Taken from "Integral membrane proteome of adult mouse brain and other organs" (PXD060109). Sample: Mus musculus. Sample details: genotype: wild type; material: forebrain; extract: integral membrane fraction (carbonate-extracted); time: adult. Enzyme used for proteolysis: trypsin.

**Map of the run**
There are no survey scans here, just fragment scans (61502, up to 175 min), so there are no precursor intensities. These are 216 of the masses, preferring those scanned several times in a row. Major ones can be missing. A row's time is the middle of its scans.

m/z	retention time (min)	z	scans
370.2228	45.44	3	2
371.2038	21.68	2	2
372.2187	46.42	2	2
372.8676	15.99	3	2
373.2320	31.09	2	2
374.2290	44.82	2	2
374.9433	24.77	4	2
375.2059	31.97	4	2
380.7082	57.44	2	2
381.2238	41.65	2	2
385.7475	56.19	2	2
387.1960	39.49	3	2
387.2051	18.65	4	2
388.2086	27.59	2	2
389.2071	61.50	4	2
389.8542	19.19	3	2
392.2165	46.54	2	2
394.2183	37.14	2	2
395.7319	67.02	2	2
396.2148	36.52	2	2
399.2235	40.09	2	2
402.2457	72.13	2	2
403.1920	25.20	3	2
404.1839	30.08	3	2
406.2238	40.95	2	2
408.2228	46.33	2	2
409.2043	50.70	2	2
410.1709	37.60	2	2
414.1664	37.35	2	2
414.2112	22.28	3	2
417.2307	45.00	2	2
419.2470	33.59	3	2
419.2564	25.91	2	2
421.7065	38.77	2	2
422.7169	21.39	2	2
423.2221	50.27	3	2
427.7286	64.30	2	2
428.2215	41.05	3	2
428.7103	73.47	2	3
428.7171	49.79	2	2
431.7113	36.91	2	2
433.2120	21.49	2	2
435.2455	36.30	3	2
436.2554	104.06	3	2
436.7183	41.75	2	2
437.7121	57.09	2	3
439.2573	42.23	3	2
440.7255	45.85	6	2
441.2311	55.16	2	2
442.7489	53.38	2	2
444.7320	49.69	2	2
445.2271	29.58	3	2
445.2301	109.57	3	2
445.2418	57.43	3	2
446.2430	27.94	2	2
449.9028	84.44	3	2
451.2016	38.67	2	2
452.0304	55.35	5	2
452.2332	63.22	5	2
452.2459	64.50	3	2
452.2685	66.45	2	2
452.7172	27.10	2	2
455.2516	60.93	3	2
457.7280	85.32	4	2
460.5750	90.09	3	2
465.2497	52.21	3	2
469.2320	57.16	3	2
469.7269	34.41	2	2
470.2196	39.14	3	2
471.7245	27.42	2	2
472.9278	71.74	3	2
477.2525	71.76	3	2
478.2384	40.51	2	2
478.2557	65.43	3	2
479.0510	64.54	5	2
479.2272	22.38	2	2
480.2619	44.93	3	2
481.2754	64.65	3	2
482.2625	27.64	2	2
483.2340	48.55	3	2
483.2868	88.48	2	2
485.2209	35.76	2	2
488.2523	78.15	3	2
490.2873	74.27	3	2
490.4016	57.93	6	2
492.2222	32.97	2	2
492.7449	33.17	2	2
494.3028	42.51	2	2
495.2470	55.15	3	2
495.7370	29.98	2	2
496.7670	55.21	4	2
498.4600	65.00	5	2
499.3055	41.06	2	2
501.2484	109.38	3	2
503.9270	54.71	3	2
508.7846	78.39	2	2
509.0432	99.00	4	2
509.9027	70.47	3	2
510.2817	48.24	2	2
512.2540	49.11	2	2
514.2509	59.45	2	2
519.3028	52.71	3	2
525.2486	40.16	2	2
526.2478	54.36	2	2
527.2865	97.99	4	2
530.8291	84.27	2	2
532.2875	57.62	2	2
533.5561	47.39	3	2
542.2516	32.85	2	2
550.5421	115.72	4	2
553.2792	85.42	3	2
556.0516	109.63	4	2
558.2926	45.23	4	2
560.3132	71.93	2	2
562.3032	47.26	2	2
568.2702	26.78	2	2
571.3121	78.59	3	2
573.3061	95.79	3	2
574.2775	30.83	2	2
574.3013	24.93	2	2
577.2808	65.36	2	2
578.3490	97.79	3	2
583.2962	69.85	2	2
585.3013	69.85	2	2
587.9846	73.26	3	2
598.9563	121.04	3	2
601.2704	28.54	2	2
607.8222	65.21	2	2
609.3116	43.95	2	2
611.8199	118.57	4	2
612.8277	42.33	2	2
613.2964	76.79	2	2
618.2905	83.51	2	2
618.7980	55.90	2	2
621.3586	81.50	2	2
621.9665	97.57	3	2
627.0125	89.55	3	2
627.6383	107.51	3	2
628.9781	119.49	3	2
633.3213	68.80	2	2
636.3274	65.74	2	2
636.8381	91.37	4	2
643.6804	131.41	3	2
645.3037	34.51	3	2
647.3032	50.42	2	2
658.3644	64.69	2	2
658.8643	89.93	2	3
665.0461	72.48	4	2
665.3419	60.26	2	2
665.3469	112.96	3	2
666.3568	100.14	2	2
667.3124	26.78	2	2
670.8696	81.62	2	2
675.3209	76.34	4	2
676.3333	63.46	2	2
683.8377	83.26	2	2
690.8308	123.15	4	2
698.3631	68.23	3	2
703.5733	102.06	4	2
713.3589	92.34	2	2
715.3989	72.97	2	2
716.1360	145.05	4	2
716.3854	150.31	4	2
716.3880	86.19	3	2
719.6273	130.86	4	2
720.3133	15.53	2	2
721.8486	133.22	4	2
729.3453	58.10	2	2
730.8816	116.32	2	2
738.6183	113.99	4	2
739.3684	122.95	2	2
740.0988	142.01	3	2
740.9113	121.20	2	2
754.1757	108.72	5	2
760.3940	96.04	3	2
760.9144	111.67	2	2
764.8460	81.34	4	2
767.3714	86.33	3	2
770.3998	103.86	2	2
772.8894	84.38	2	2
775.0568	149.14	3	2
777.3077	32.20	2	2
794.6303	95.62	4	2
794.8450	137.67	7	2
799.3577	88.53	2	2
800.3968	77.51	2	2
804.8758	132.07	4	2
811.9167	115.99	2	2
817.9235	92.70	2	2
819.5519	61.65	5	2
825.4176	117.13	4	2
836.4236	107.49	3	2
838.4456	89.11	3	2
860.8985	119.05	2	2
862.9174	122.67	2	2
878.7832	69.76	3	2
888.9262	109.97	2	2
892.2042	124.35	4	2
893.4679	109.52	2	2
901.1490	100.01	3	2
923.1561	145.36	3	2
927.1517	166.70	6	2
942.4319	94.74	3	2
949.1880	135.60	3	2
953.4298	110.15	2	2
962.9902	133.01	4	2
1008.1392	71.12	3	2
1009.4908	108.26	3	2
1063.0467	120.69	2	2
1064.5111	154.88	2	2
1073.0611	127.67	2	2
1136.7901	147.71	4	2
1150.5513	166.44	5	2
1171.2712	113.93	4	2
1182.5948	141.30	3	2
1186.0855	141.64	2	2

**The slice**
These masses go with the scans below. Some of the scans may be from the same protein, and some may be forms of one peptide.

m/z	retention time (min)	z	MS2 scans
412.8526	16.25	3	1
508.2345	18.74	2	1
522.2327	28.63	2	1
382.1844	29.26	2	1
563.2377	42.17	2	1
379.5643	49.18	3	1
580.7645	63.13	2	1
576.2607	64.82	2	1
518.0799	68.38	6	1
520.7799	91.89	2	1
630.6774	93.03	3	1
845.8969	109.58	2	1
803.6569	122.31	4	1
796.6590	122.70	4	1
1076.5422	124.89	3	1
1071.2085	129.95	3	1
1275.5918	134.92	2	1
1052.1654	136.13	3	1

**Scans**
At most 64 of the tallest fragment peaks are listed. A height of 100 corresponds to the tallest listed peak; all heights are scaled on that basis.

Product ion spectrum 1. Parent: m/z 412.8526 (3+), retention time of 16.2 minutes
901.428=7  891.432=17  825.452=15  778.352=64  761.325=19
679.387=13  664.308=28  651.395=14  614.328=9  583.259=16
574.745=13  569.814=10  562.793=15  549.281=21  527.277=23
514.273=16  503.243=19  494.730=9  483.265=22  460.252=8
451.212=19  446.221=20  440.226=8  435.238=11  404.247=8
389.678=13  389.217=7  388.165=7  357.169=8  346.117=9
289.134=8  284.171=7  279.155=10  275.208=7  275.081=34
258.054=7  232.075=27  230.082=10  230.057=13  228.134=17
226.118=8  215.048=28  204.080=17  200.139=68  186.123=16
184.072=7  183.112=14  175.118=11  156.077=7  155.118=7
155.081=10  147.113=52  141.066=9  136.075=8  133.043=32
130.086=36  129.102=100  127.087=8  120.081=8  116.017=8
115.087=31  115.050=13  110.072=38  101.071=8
Peptide matches:
  AC[Carbamidomethyl]NLNDNC[Carbamidomethyl]KK, probability 99%
From: GDNF family receptor alpha-2 (Gfra2, O08842)
Explained peaks: {"129.102": "y1-H2O", "778.352": "y6", "147.113": "y1", "130.086": "y1-NH3", "133.043": "Imm-C(cam)", "664.308": "y5", "232.075": "b2", "549.281": "y4", "446.221": "y7++", "761.325": "y6-NH3", "503.243": "y8++", "891.432": "y7", "204.080": "a2", "583.259": "y9++", "389.678": "y6++", "574.745": "y9-NH3++", "435.238": "y3", "494.730": "y8-NH3++", "346.117": "b3", "275.208": "y2", "388.165": "int C[Carbamidomethyl]NL"}

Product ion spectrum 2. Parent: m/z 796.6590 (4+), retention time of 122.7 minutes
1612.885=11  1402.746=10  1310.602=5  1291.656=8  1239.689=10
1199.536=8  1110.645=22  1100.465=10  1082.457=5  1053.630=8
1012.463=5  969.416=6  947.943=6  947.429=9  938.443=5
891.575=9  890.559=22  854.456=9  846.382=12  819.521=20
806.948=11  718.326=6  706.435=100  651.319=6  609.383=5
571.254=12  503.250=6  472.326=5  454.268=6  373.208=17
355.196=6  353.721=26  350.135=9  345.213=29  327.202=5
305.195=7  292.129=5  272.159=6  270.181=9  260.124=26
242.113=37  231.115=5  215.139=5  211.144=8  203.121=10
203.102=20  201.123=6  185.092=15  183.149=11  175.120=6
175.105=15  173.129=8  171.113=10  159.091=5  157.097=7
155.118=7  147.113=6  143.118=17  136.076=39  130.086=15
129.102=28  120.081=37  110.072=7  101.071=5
Peptide matches:
  TTGIVMDSGDGVTHTVPIYEGYALPHAILR, probability 90%
From: Actin, cytoplasmic 2 (Actg1, P63260) (or a close relative)
Explained peaks: {"706.435": "y6", "136.076": "Imm-Y", "242.113": "b3-H2O", "345.213": "y6-NH3++", "129.102": "int GV-CO", "260.124": "b3", "353.721": "y6++", "890.559": "y8", "1110.645": "y10", "819.521": "y7", "203.102": "b2", "373.208": "b4", "143.118": "int GI-CO", "175.105": "a2", "185.092": "b2-H2O", "1612.885": "y14", "183.149": "int PI-CO", "806.948": "y14++", "171.113": "int GI", "1239.689": "y11", "203.121": "int VM-CO", "1402.746": "y12", "270.181": "int GIV", "350.135": "int YEG", "1053.630": "y9", "173.129": "int VT-CO", "211.144": "int PI", "157.097": "int GV", "110.072": "Imm-H", "305.195": "y5++", "175.120": "y1", "272.159": "int TGI", "355.196": "b4-H2O", "454.268": "b5-H2O", "503.250": "int PIYE", "201.123": "int VT", "292.129": "int GYA", "472.326": "y4", "609.383": "y5", "231.115": "int VM"}

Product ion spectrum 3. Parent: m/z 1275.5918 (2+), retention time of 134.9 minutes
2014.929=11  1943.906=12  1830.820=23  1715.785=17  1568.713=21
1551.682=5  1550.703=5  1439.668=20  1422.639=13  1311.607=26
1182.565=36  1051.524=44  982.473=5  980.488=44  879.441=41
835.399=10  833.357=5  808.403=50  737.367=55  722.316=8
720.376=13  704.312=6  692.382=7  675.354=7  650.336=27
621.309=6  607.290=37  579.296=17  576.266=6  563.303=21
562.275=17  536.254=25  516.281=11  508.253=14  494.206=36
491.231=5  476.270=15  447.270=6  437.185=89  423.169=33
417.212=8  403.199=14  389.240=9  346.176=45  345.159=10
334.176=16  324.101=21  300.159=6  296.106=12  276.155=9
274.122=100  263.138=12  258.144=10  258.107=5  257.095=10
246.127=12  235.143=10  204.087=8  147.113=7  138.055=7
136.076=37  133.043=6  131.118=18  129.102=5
Peptide matches:
  LC[Carbamidomethyl]YVALDFEQEMATAASSSSLEK, probability 99%
From: Actin, cytoplasmic 2 (Actg1, P63260) (or a close relative)
Explained peaks: {"274.122": "b2", "437.185": "b3", "737.367": "y7", "808.403": "y8", "980.488": "y10", "1051.524": "y11", "879.441": "y9", "607.290": "b5", "136.076": "Imm-Y", "494.206": "int C[Carbamidomethyl]YVA", "1182.565": "y12", "423.169": "int C[Carbamidomethyl]YV", "650.336": "y6", "1311.607": "y13", "536.254": "b4", "1830.820": "y17", "324.101": "int C[Carbamidomethyl]Y", "563.303": "y5", "1568.713": "y15", "1439.668": "y14", "1715.785": "y16", "579.296": "a5", "334.176": "int YVA", "476.270": "y4", "1422.639": "y14-NH3", "720.376": "b6", "263.138": "int YV", "246.127": "a2", "296.106": "int C[Carbamidomethyl]Y-CO", "2014.929": "y19", "235.143": "int YV-CO", "258.144": "y2-H2O", "835.399": "b7", "276.155": "y2", "389.240": "y3", "147.113": "y1", "692.382": "a6", "133.043": "Imm-C(cam)", "258.107": "int EQ", "982.473": "b8", "1550.703": "y15-H2O", "1551.682": "y15-NH3", "129.102": "y1-H2O"}

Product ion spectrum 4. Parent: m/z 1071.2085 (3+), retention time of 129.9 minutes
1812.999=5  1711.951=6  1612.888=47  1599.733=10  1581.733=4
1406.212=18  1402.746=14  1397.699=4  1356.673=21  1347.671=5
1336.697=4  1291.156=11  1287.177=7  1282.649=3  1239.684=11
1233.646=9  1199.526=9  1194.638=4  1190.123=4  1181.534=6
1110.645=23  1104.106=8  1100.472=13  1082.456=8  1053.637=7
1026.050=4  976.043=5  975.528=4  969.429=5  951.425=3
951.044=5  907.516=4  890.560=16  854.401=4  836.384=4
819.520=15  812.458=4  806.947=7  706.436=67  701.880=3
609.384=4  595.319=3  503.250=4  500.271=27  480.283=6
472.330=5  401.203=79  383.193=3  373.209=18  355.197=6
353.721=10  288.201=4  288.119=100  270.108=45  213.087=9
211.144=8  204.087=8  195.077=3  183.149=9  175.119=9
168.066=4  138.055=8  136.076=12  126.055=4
Compared with scan 2, this peptide measures about 28.00 Da heavier. The peaks in common include scan 2's y6++, y7, y8, y10, y11, y12, y14 and y14++. Moved by the same mass: scan 2's b3 to 288.119, b4 to 401.203.
Peptide matches:
  [Formyl]-TTGIVMDSGDGVTHTVPIYEGYALPHAILR, probability 85%
From: Actin, cytoplasmic 2 (Actg1, P63260) (or a close relative)
Explained peaks: {"288.119": "b3", "401.203": "b4", "706.436": "y6", "1612.888": "y14", "270.108": "b3-H2O", "500.271": "b5", "1110.645": "y10", "1356.673": "y25++", "1406.212": "y26++", "373.209": "a4", "890.560": "y8", "819.520": "y7", "1402.746": "y12", "136.076": "Imm-Y", "1291.156": "y24++", "1239.684": "y11", "353.721": "y6++", "1599.733": "b16", "213.087": "b2-H2O", "175.119": "y1", "1233.646": "y23++", "183.149": "int PI-CO", "1104.106": "y20++", "211.144": "int PI", "806.947": "y14++", "1711.951": "y15", "1812.999": "y16", "1347.671": "y25-H2O++", "1581.733": "b16-H2O", "503.250": "int PIYE", "609.384": "y5", "288.201": "y2", "1026.050": "y18++", "975.528": "y17++", "1397.699": "y26-NH3++", "1190.123": "y22++", "701.880": "y12++", "1282.649": "y24-NH3++", "383.193": "b4-H2O"}

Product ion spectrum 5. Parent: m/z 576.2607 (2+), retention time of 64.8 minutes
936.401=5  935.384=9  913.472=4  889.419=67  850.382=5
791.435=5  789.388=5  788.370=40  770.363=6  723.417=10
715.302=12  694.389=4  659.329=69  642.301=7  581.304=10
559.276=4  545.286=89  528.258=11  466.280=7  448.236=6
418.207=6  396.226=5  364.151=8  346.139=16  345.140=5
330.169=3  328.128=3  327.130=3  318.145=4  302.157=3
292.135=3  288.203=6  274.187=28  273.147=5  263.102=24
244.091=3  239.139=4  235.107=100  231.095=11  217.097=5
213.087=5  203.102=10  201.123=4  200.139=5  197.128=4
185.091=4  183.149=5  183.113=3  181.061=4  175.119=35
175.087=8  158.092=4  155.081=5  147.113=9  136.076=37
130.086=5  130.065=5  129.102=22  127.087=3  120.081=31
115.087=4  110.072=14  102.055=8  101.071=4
Peptide matches:
  DFTENPC[Carbamidomethyl]LR, probability 99%
From: GDNF family receptor alpha-2 (Gfra2, O08842)
Explained peaks: {"235.107": "a2", "545.286": "y4", "659.329": "y5", "889.419": "y7", "788.370": "y6", "175.119": "y1", "120.081": "Imm-F", "263.102": "b2", "346.139": "b3-H2O", "528.258": "y4-NH3", "231.095": "int TE", "203.102": "int TE-CO", "102.055": "Imm-E", "364.151": "b3", "642.301": "y5-NH3", "770.363": "y6-H2O", "448.236": "y3", "288.203": "y2", "345.140": "int TEN", "213.087": "int TE-H2O", "273.147": "y4++", "158.092": "y1-NH3", "327.130": "int TEN-H2O", "244.091": "int EN", "330.169": "y5++"}

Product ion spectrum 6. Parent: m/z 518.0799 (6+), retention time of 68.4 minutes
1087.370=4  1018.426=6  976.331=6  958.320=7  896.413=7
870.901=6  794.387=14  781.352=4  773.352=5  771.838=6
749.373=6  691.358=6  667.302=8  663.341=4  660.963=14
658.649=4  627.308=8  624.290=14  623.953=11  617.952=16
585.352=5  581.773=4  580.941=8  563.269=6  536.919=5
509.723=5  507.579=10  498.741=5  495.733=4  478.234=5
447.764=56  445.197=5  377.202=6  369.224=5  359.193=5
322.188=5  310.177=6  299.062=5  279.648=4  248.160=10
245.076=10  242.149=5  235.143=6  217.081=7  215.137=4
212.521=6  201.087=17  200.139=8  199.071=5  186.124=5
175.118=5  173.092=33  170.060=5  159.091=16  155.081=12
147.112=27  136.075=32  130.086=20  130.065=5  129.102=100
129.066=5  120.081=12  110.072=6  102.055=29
Peptide matches: none found

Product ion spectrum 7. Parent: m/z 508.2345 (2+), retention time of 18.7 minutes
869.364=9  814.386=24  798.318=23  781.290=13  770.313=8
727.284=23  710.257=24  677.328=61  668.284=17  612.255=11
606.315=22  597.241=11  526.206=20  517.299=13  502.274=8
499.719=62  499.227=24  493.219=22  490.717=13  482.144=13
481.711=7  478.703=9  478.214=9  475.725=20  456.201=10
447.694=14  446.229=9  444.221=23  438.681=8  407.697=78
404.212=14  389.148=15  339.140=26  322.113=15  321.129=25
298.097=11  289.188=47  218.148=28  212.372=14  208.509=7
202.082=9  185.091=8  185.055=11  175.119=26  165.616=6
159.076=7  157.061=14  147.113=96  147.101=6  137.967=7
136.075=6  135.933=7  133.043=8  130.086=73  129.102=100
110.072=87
Peptide matches:
  SNHC[Carbamidomethyl]LDAAK, probability 99%
From: GDNF family receptor alpha-2 (Gfra2, O08842)
Explained peaks: {"129.102": "y1-H2O", "147.113": "y1", "110.072": "Imm-H", "407.697": "y7++", "130.086": "y1-NH3", "499.719": "precursor-NH3++", "677.328": "y6", "289.188": "y3", "218.148": "y2", "339.140": "b3", "321.129": "b3-H2O", "499.227": "precursor-H2O++", "814.386": "y7", "710.257": "b6-NH3", "727.284": "b6", "798.318": "b7", "526.206": "int HC[Carbamidomethyl]LD", "322.113": "b3-NH3", "389.148": "int C[Carbamidomethyl]LD", "404.212": "y4", "781.290": "b7-NH3", "482.144": "b4-NH3", "517.299": "y5", "185.055": "b2-NH3", "612.255": "b5", "298.097": "int HC[Carbamidomethyl]", "456.201": "y8-NH3++", "869.364": "b8", "202.082": "b2", "133.043": "Imm-C(cam)"}

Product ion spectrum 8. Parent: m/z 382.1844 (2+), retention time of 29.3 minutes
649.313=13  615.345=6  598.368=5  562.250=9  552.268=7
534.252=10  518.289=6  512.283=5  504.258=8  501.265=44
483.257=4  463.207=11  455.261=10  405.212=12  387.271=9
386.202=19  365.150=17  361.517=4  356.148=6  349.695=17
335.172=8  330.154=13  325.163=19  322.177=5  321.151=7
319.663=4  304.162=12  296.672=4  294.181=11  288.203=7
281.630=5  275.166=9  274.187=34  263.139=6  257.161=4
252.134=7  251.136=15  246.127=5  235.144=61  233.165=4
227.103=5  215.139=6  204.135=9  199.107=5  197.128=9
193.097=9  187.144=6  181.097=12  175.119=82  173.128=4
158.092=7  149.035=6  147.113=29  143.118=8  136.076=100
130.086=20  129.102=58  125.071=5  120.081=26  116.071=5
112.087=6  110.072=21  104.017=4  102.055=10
Peptide matches: no reliable match

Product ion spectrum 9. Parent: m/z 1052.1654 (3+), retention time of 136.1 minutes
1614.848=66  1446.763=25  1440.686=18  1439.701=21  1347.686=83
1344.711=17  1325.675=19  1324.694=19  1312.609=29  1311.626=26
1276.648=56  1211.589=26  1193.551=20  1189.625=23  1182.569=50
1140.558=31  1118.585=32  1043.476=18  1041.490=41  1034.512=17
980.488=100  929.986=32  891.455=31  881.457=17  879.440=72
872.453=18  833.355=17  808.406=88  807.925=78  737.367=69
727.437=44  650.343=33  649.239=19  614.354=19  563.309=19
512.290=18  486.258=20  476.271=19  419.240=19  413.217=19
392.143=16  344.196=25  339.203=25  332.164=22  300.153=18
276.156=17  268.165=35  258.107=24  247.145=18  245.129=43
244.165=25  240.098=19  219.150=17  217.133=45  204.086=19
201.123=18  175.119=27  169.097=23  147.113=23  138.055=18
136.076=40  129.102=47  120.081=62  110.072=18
Compared with scan 3, the neutral mass is about 604.31 Da heavier. Recurring here: scan 3's y5, y6, y7, y8, y9, y10, y12 and y13. Shifted by that mass: that scan's b3 to 1041.490 (b8 here), b4 to 1140.558 (b9 here), b5 to 1211.589 (b10 here), b6 to 1324.694 (b11 here), b7 to 1439.701 (b12 here).
Peptide matches:
  DIKEKLC[Trioxidation]YVALDFEQEMATAASSSSLEK, probability 85%
From: Actin, cytoplasmic 2 (Actg1, P63260) (or a close relative)
Explained peaks: {"980.488": "y10", "808.406": "y8", "879.440": "y9", "737.367": "y7", "120.081": "Imm-F", "1182.569": "y12", "129.102": "y1-H2O", "727.437": "b6", "1041.490": "b8", "136.076": "Imm-Y", "650.343": "y6", "1140.558": "b9", "1311.626": "y13", "1211.589": "b10", "339.203": "b3-H2O", "258.107": "int EQ", "147.113": "y1", "1439.701": "b12", "486.258": "b4", "614.354": "b5", "1324.694": "b11", "240.098": "int EQ-H2O", "563.309": "y5", "476.271": "y4", "300.153": "int ALD", "1043.476": "b17-H2O++", "201.123": "a2", "276.156": "y2", "1034.512": "y11-NH3", "392.143": "int DFE"}

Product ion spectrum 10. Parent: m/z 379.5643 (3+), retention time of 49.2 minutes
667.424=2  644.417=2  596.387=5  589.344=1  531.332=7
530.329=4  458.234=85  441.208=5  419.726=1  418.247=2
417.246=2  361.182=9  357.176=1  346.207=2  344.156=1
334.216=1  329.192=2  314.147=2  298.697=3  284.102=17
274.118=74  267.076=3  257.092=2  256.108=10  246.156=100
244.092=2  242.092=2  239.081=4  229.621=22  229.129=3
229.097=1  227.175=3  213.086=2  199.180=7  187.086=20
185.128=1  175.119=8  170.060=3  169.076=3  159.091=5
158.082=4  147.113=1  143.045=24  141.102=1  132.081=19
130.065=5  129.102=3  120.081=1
Peptide matches:
  LNELAPVKPR, probability 90%
From: High affinity choline transporter 1 (Slc5a7, Q8BGY9)
Explained peaks: {"175.119": "y1", "596.387": "y5", "298.697": "y5++", "667.424": "y6", "334.216": "y6++", "357.176": "b3"}

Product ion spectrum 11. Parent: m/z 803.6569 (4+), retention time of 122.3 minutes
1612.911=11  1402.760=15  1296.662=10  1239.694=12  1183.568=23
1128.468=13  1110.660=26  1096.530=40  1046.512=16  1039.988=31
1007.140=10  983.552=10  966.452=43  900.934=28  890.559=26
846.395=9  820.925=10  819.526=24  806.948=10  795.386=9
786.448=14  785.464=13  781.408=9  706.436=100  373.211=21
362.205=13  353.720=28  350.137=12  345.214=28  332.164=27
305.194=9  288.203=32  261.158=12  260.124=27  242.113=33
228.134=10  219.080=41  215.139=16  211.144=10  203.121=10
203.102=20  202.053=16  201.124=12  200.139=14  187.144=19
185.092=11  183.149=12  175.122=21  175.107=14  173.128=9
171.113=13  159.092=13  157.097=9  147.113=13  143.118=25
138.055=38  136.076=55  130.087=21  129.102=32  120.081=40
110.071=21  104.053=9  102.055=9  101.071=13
Peptide matches:
  TTGIVMDS[Formyl]GDGVTHTVPIYEGYALPHAILR, probability 20%
  TTGIVMDSGDGVTHT[Formyl]VPIYEGYALPHAILR, probability 10%
  TTGIVMDSGDGVT[Formyl]HTVPIYEGYALPHAILR, probability 10%
From: Actin, cytoplasmic 2 (Actg1, P63260) (or a close relative), if the peptide is right
Explained peaks (top candidate): {"706.436": "y6", "136.076": "Imm-Y", "242.113": "b3-H2O", "129.102": "int GV-CO", "288.203": "y2", "345.214": "y6-NH3++", "353.720": "y6++", "260.124": "b3", "1110.660": "y10", "890.559": "y8", "143.118": "int GI-CO", "819.526": "y7", "110.071": "Imm-H", "175.122": "y1", "373.211": "b4", "203.102": "b2", "1402.760": "y12", "175.107": "a2", "171.113": "int GI", "1239.694": "y11", "183.149": "int PI-CO", "201.124": "int VT", "350.137": "int YEG", "1612.911": "y14", "185.092": "b2-H2O", "211.144": "int PI", "806.948": "y14++", "1296.662": "y24-NH3++", "157.097": "int GV", "104.053": "Imm-M", "102.055": "Imm-E", "305.194": "y5++", "173.128": "int VT-CO"}

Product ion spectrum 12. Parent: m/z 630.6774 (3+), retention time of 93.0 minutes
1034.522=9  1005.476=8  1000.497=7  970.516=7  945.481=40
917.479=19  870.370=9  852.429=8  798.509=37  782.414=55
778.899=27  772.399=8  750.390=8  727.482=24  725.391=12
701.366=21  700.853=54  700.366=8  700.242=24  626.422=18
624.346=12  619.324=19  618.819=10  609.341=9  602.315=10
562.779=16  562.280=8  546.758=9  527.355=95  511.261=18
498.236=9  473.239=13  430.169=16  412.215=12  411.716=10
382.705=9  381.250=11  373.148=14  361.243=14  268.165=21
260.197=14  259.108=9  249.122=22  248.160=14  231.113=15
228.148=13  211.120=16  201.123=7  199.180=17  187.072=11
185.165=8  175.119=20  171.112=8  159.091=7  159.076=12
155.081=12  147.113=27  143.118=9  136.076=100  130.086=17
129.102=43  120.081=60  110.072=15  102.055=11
Peptide matches:
  ARPGEITGYM[Oxidation]ATVPGLLK, probability 99%
From: Myeloid-associated differentiation marker (Myadm, O35682)
Explained peaks: {"136.076": "Imm-Y", "527.355": "y5", "782.414": "b8", "129.102": "y1-H2O", "945.481": "b9", "798.509": "y8", "147.113": "y1", "727.482": "y7", "268.165": "int PGL", "917.479": "a9", "511.261": "b5", "626.422": "y6", "130.086": "y1-NH3", "211.120": "b2-NH3", "260.197": "y2", "228.148": "b2", "473.239": "b9++", "159.076": "int TG", "624.346": "b6", "725.391": "b7", "155.081": "int PG", "381.250": "int PGLL", "102.055": "Imm-E", "187.072": "int GE", "609.341": "precursor-CH4SO+++", "143.118": "int GL-CO", "382.705": "b8-H2O++", "546.758": "b10++", "171.112": "int GL", "201.123": "int TV"}

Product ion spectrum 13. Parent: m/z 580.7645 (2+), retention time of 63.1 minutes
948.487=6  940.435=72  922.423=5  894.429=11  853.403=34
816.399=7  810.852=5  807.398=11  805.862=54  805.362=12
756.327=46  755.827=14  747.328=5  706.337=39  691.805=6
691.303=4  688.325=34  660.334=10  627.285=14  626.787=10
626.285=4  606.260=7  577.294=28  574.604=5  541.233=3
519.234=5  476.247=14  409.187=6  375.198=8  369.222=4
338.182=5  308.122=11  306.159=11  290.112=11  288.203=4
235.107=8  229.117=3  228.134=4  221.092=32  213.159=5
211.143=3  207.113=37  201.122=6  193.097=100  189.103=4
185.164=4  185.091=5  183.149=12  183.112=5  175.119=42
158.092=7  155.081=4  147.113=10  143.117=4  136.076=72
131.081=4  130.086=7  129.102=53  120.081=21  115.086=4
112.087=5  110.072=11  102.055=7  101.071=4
Peptide matches:
  GYSFT[Formyl]TTAER, probability 90%
From: Actin, cytoplasmic 2 (Actg1, P63260) (or a close relative)
Explained peaks: {"193.097": "a2", "940.435": "y8", "136.076": "Imm-Y", "175.119": "y1", "706.337": "y6", "207.113": "int SF-CO", "853.403": "y7", "688.325": "y6-H2O", "221.092": "b2", "577.294": "y5", "120.081": "Imm-F", "476.247": "y4", "308.122": "b3", "290.112": "b3-H2O", "375.198": "y3", "235.107": "int SF", "158.092": "y1-NH3", "102.055": "Imm-E", "922.423": "y8-H2O", "112.087": "Imm-R-NH3"}

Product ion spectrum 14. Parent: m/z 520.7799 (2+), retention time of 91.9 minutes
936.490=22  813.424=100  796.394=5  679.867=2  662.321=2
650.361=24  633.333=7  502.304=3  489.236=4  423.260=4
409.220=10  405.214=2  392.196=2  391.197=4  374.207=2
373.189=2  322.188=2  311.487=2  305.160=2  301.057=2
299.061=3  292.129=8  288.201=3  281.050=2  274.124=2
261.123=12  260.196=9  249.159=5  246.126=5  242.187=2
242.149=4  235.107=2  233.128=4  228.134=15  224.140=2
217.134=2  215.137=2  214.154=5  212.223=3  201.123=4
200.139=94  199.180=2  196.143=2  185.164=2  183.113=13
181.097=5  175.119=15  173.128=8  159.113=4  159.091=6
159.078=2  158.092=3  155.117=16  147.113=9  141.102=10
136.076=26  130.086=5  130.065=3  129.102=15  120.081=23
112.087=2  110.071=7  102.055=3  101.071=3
Peptide matches:
  NIYQLSFR, probability 98%
From: High affinity choline transporter 1 (Slc5a7, Q8BGY9)
Explained peaks: {"813.424": "y6", "200.139": "a2", "136.076": "Imm-Y", "650.361": "y5", "120.081": "Imm-F", "175.119": "y1", "228.134": "b2", "183.113": "int LS-H2O", "409.220": "y3", "292.129": "int YQ", "173.128": "int LS-CO", "633.333": "y5-NH3", "214.154": "int QL-CO", "796.394": "y6-NH3", "242.149": "int QL", "201.123": "int LS", "391.197": "b3", "158.092": "y1-NH3", "101.071": "Imm-Q", "405.214": "int IYQ", "322.188": "y2", "305.160": "y2-NH3", "373.189": "b3-H2O", "392.196": "y3-NH3", "235.107": "int SF", "112.087": "Imm-R-NH3"}

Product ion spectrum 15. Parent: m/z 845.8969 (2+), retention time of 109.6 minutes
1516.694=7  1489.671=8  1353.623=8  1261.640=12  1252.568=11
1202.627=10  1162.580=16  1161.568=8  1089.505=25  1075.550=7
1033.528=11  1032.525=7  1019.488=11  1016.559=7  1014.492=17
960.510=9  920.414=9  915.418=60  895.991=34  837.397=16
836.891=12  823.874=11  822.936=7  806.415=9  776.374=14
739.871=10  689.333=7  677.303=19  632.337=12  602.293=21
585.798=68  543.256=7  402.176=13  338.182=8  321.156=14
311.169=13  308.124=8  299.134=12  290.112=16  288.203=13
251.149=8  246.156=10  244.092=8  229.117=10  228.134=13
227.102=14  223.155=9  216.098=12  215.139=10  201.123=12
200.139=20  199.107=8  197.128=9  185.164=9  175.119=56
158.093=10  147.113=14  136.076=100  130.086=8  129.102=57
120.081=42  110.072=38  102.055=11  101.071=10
Peptide matches:
  [Gln->pyro-Glu]-QFFDRVPSEYTYR, probability 99%
From: GDNF family receptor alpha-2 (Gfra2, O08842)
Explained peaks: {"136.076": "Imm-Y", "585.798": "y9++", "915.418": "y7", "175.119": "y1", "120.081": "Imm-F", "1089.505": "b9", "602.293": "y4", "677.303": "b5", "1014.492": "y8", "837.397": "precursor-NH3++", "776.374": "b6", "321.156": "y2-NH3", "836.891": "precursor-H2O++", "102.055": "Imm-E", "1252.568": "b10", "101.071": "Imm-Q", "158.093": "y1-NH3", "197.128": "int VP", "1353.623": "b11", "338.182": "y2", "1516.694": "b12"}

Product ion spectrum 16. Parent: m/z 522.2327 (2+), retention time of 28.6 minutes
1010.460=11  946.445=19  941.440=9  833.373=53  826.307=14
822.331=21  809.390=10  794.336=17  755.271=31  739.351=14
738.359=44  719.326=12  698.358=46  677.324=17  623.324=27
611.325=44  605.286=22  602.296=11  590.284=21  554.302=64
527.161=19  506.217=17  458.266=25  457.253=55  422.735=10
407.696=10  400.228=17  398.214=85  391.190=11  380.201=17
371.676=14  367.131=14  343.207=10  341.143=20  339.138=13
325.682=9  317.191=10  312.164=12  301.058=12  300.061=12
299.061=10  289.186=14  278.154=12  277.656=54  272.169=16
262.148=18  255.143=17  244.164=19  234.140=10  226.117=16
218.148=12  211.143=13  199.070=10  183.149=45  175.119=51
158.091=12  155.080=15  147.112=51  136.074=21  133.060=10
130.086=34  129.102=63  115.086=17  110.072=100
Peptide matches:
  [Formyl]-SNHC[Carbamidomethyl]LDAAK, probability 45%
  S[Formyl]NHC[Carbamidomethyl]LDAAK, probability 40%
From: GDNF family receptor alpha-2 (Gfra2, O08842)
Explained peaks (top candidate): {"110.072": "Imm-H", "129.102": "y1-H2O", "147.112": "y1", "130.086": "y1-NH3", "755.271": "b6", "527.161": "b4", "677.324": "y6", "289.186": "y3", "826.307": "b7", "367.131": "b3", "339.138": "a3", "218.148": "y2", "407.696": "y7++"}

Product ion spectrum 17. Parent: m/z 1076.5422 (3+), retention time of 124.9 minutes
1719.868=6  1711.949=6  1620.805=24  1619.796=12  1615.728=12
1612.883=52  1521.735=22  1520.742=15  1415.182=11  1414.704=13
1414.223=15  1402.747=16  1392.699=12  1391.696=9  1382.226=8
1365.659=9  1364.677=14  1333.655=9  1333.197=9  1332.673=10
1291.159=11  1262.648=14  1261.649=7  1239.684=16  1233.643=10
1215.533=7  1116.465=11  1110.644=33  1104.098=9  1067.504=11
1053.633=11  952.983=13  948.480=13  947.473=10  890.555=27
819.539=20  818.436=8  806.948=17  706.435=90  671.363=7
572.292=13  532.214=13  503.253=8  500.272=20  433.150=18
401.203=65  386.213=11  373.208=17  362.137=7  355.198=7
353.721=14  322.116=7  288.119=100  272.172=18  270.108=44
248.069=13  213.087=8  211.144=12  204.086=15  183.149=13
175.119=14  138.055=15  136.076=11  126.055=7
Against scan 4, the neutral mass is about 16.00 Da heavier. Shared peaks include scan 4's y11, y12, y14, y14++, y15, y20++, y23++ and y24++. Moved by the same mass, divided by the ion's charge: scan 4's b16 to 1615.728, y25++ to 1364.677.
Peptide matches:
  [Formyl]-TTGIVM[Oxidation]DSGDGVTHTVPIYEGYALPHAILR, probability 90%
From: Actin, cytoplasmic 2 (Actg1, P63260) (or a close relative)
Explained peaks: {"288.119": "b3", "706.435": "y6", "401.203": "b4", "1612.883": "y14", "270.108": "b3-H2O", "1110.644": "y10", "890.555": "y8", "500.272": "b5", "806.948": "y14++", "373.208": "a4", "1239.684": "y11", "1402.747": "y12", "353.721": "y6++", "175.119": "y1", "1364.677": "y25++", "183.149": "int PI-CO", "211.144": "int PI", "1615.728": "b16", "136.076": "Imm-Y", "1291.159": "y24++", "1332.673": "y25-CH4SO++", "1233.643": "y23++", "1104.098": "y20++", "213.087": "b2-H2O", "503.253": "int PIYE", "362.137": "int VM[Oxidation]D", "1711.949": "y15"}

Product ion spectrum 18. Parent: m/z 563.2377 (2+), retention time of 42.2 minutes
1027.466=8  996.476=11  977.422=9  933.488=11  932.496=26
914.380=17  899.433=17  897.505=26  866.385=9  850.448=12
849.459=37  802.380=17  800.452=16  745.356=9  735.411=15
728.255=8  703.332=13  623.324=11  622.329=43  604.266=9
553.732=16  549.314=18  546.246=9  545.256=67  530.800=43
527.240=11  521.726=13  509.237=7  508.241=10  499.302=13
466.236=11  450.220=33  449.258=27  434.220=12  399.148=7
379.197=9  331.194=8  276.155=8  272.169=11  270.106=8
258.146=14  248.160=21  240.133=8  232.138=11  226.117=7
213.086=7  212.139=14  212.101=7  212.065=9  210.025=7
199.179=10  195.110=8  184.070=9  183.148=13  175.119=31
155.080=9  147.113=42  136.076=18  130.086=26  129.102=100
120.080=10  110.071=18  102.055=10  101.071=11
Peptide matches: unidentified

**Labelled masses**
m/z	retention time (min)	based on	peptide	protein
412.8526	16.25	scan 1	AC[Carbamidomethyl]NLNDNC[Carbamidomethyl]KK	Gfra2
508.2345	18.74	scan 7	SNHC[Carbamidomethyl]LDAAK	Gfra2
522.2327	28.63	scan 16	[Formyl]-SNHC[Carbamidomethyl]LDAAK (site uncertain)	Gfra2
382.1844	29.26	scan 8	no label	-
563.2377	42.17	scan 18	no label	-
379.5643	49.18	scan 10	LNELAPVKPR	Slc5a7
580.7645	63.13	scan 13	GYSFT[Formyl]TTAER	Actg1 (or a close relative)
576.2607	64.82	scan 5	DFTENPC[Carbamidomethyl]LR	Gfra2
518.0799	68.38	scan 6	no label	-
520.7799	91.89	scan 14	NIYQLSFR	Slc5a7
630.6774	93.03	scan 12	ARPGEITGYM[Oxidation]ATVPGLLK	Myadm
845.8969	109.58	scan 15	[Gln->pyro-Glu]-QFFDRVPSEYTYR	Gfra2
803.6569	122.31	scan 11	TTGIVMDS[Formyl]GDGVTHTVPIYEGYALPHAILR (only a guess)	Actg1 (or a close relative), if the peptide is right
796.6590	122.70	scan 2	TTGIVMDSGDGVTHTVPIYEGYALPHAILR	Actg1 (or a close relative)
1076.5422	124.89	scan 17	[Formyl]-TTGIVM[Oxidation]DSGDGVTHTVPIYEGYALPHAILR	Actg1 (or a close relative)
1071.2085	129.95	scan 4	[Formyl]-TTGIVMDSGDGVTHTVPIYEGYALPHAILR	Actg1 (or a close relative)
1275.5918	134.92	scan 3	LC[Carbamidomethyl]YVALDFEQEMATAASSSSLEK	Actg1 (or a close relative)
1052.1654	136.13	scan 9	DIKEKLC[Trioxidation]YVALDFEQEMATAASSSSLEK	Actg1 (or a close relative)

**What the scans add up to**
- Scans 1, 5, 7, 15 and 16: 4 peptides of GDNF family receptor alpha-2 (Gfra2, O08842). These scans cover residues 158-176, 206-218 and 341-349 of its 464 residues.
- Scans 2, 3, 4, 9, 13 and 17: 4 peptides of Actin, cytoplasmic 2 (Actg1, P63260). These scans cover residues 148-177, 197-206 and 211-238 of its 375 residues. Each could also come from a close relative. Scan 11 may belong here too.
- Scans 10 and 14: 2 peptides of High affinity choline transporter 1 (Slc5a7, Q8BGY9). These scans cover residues 362-369 and 539-548 of its 580 residues.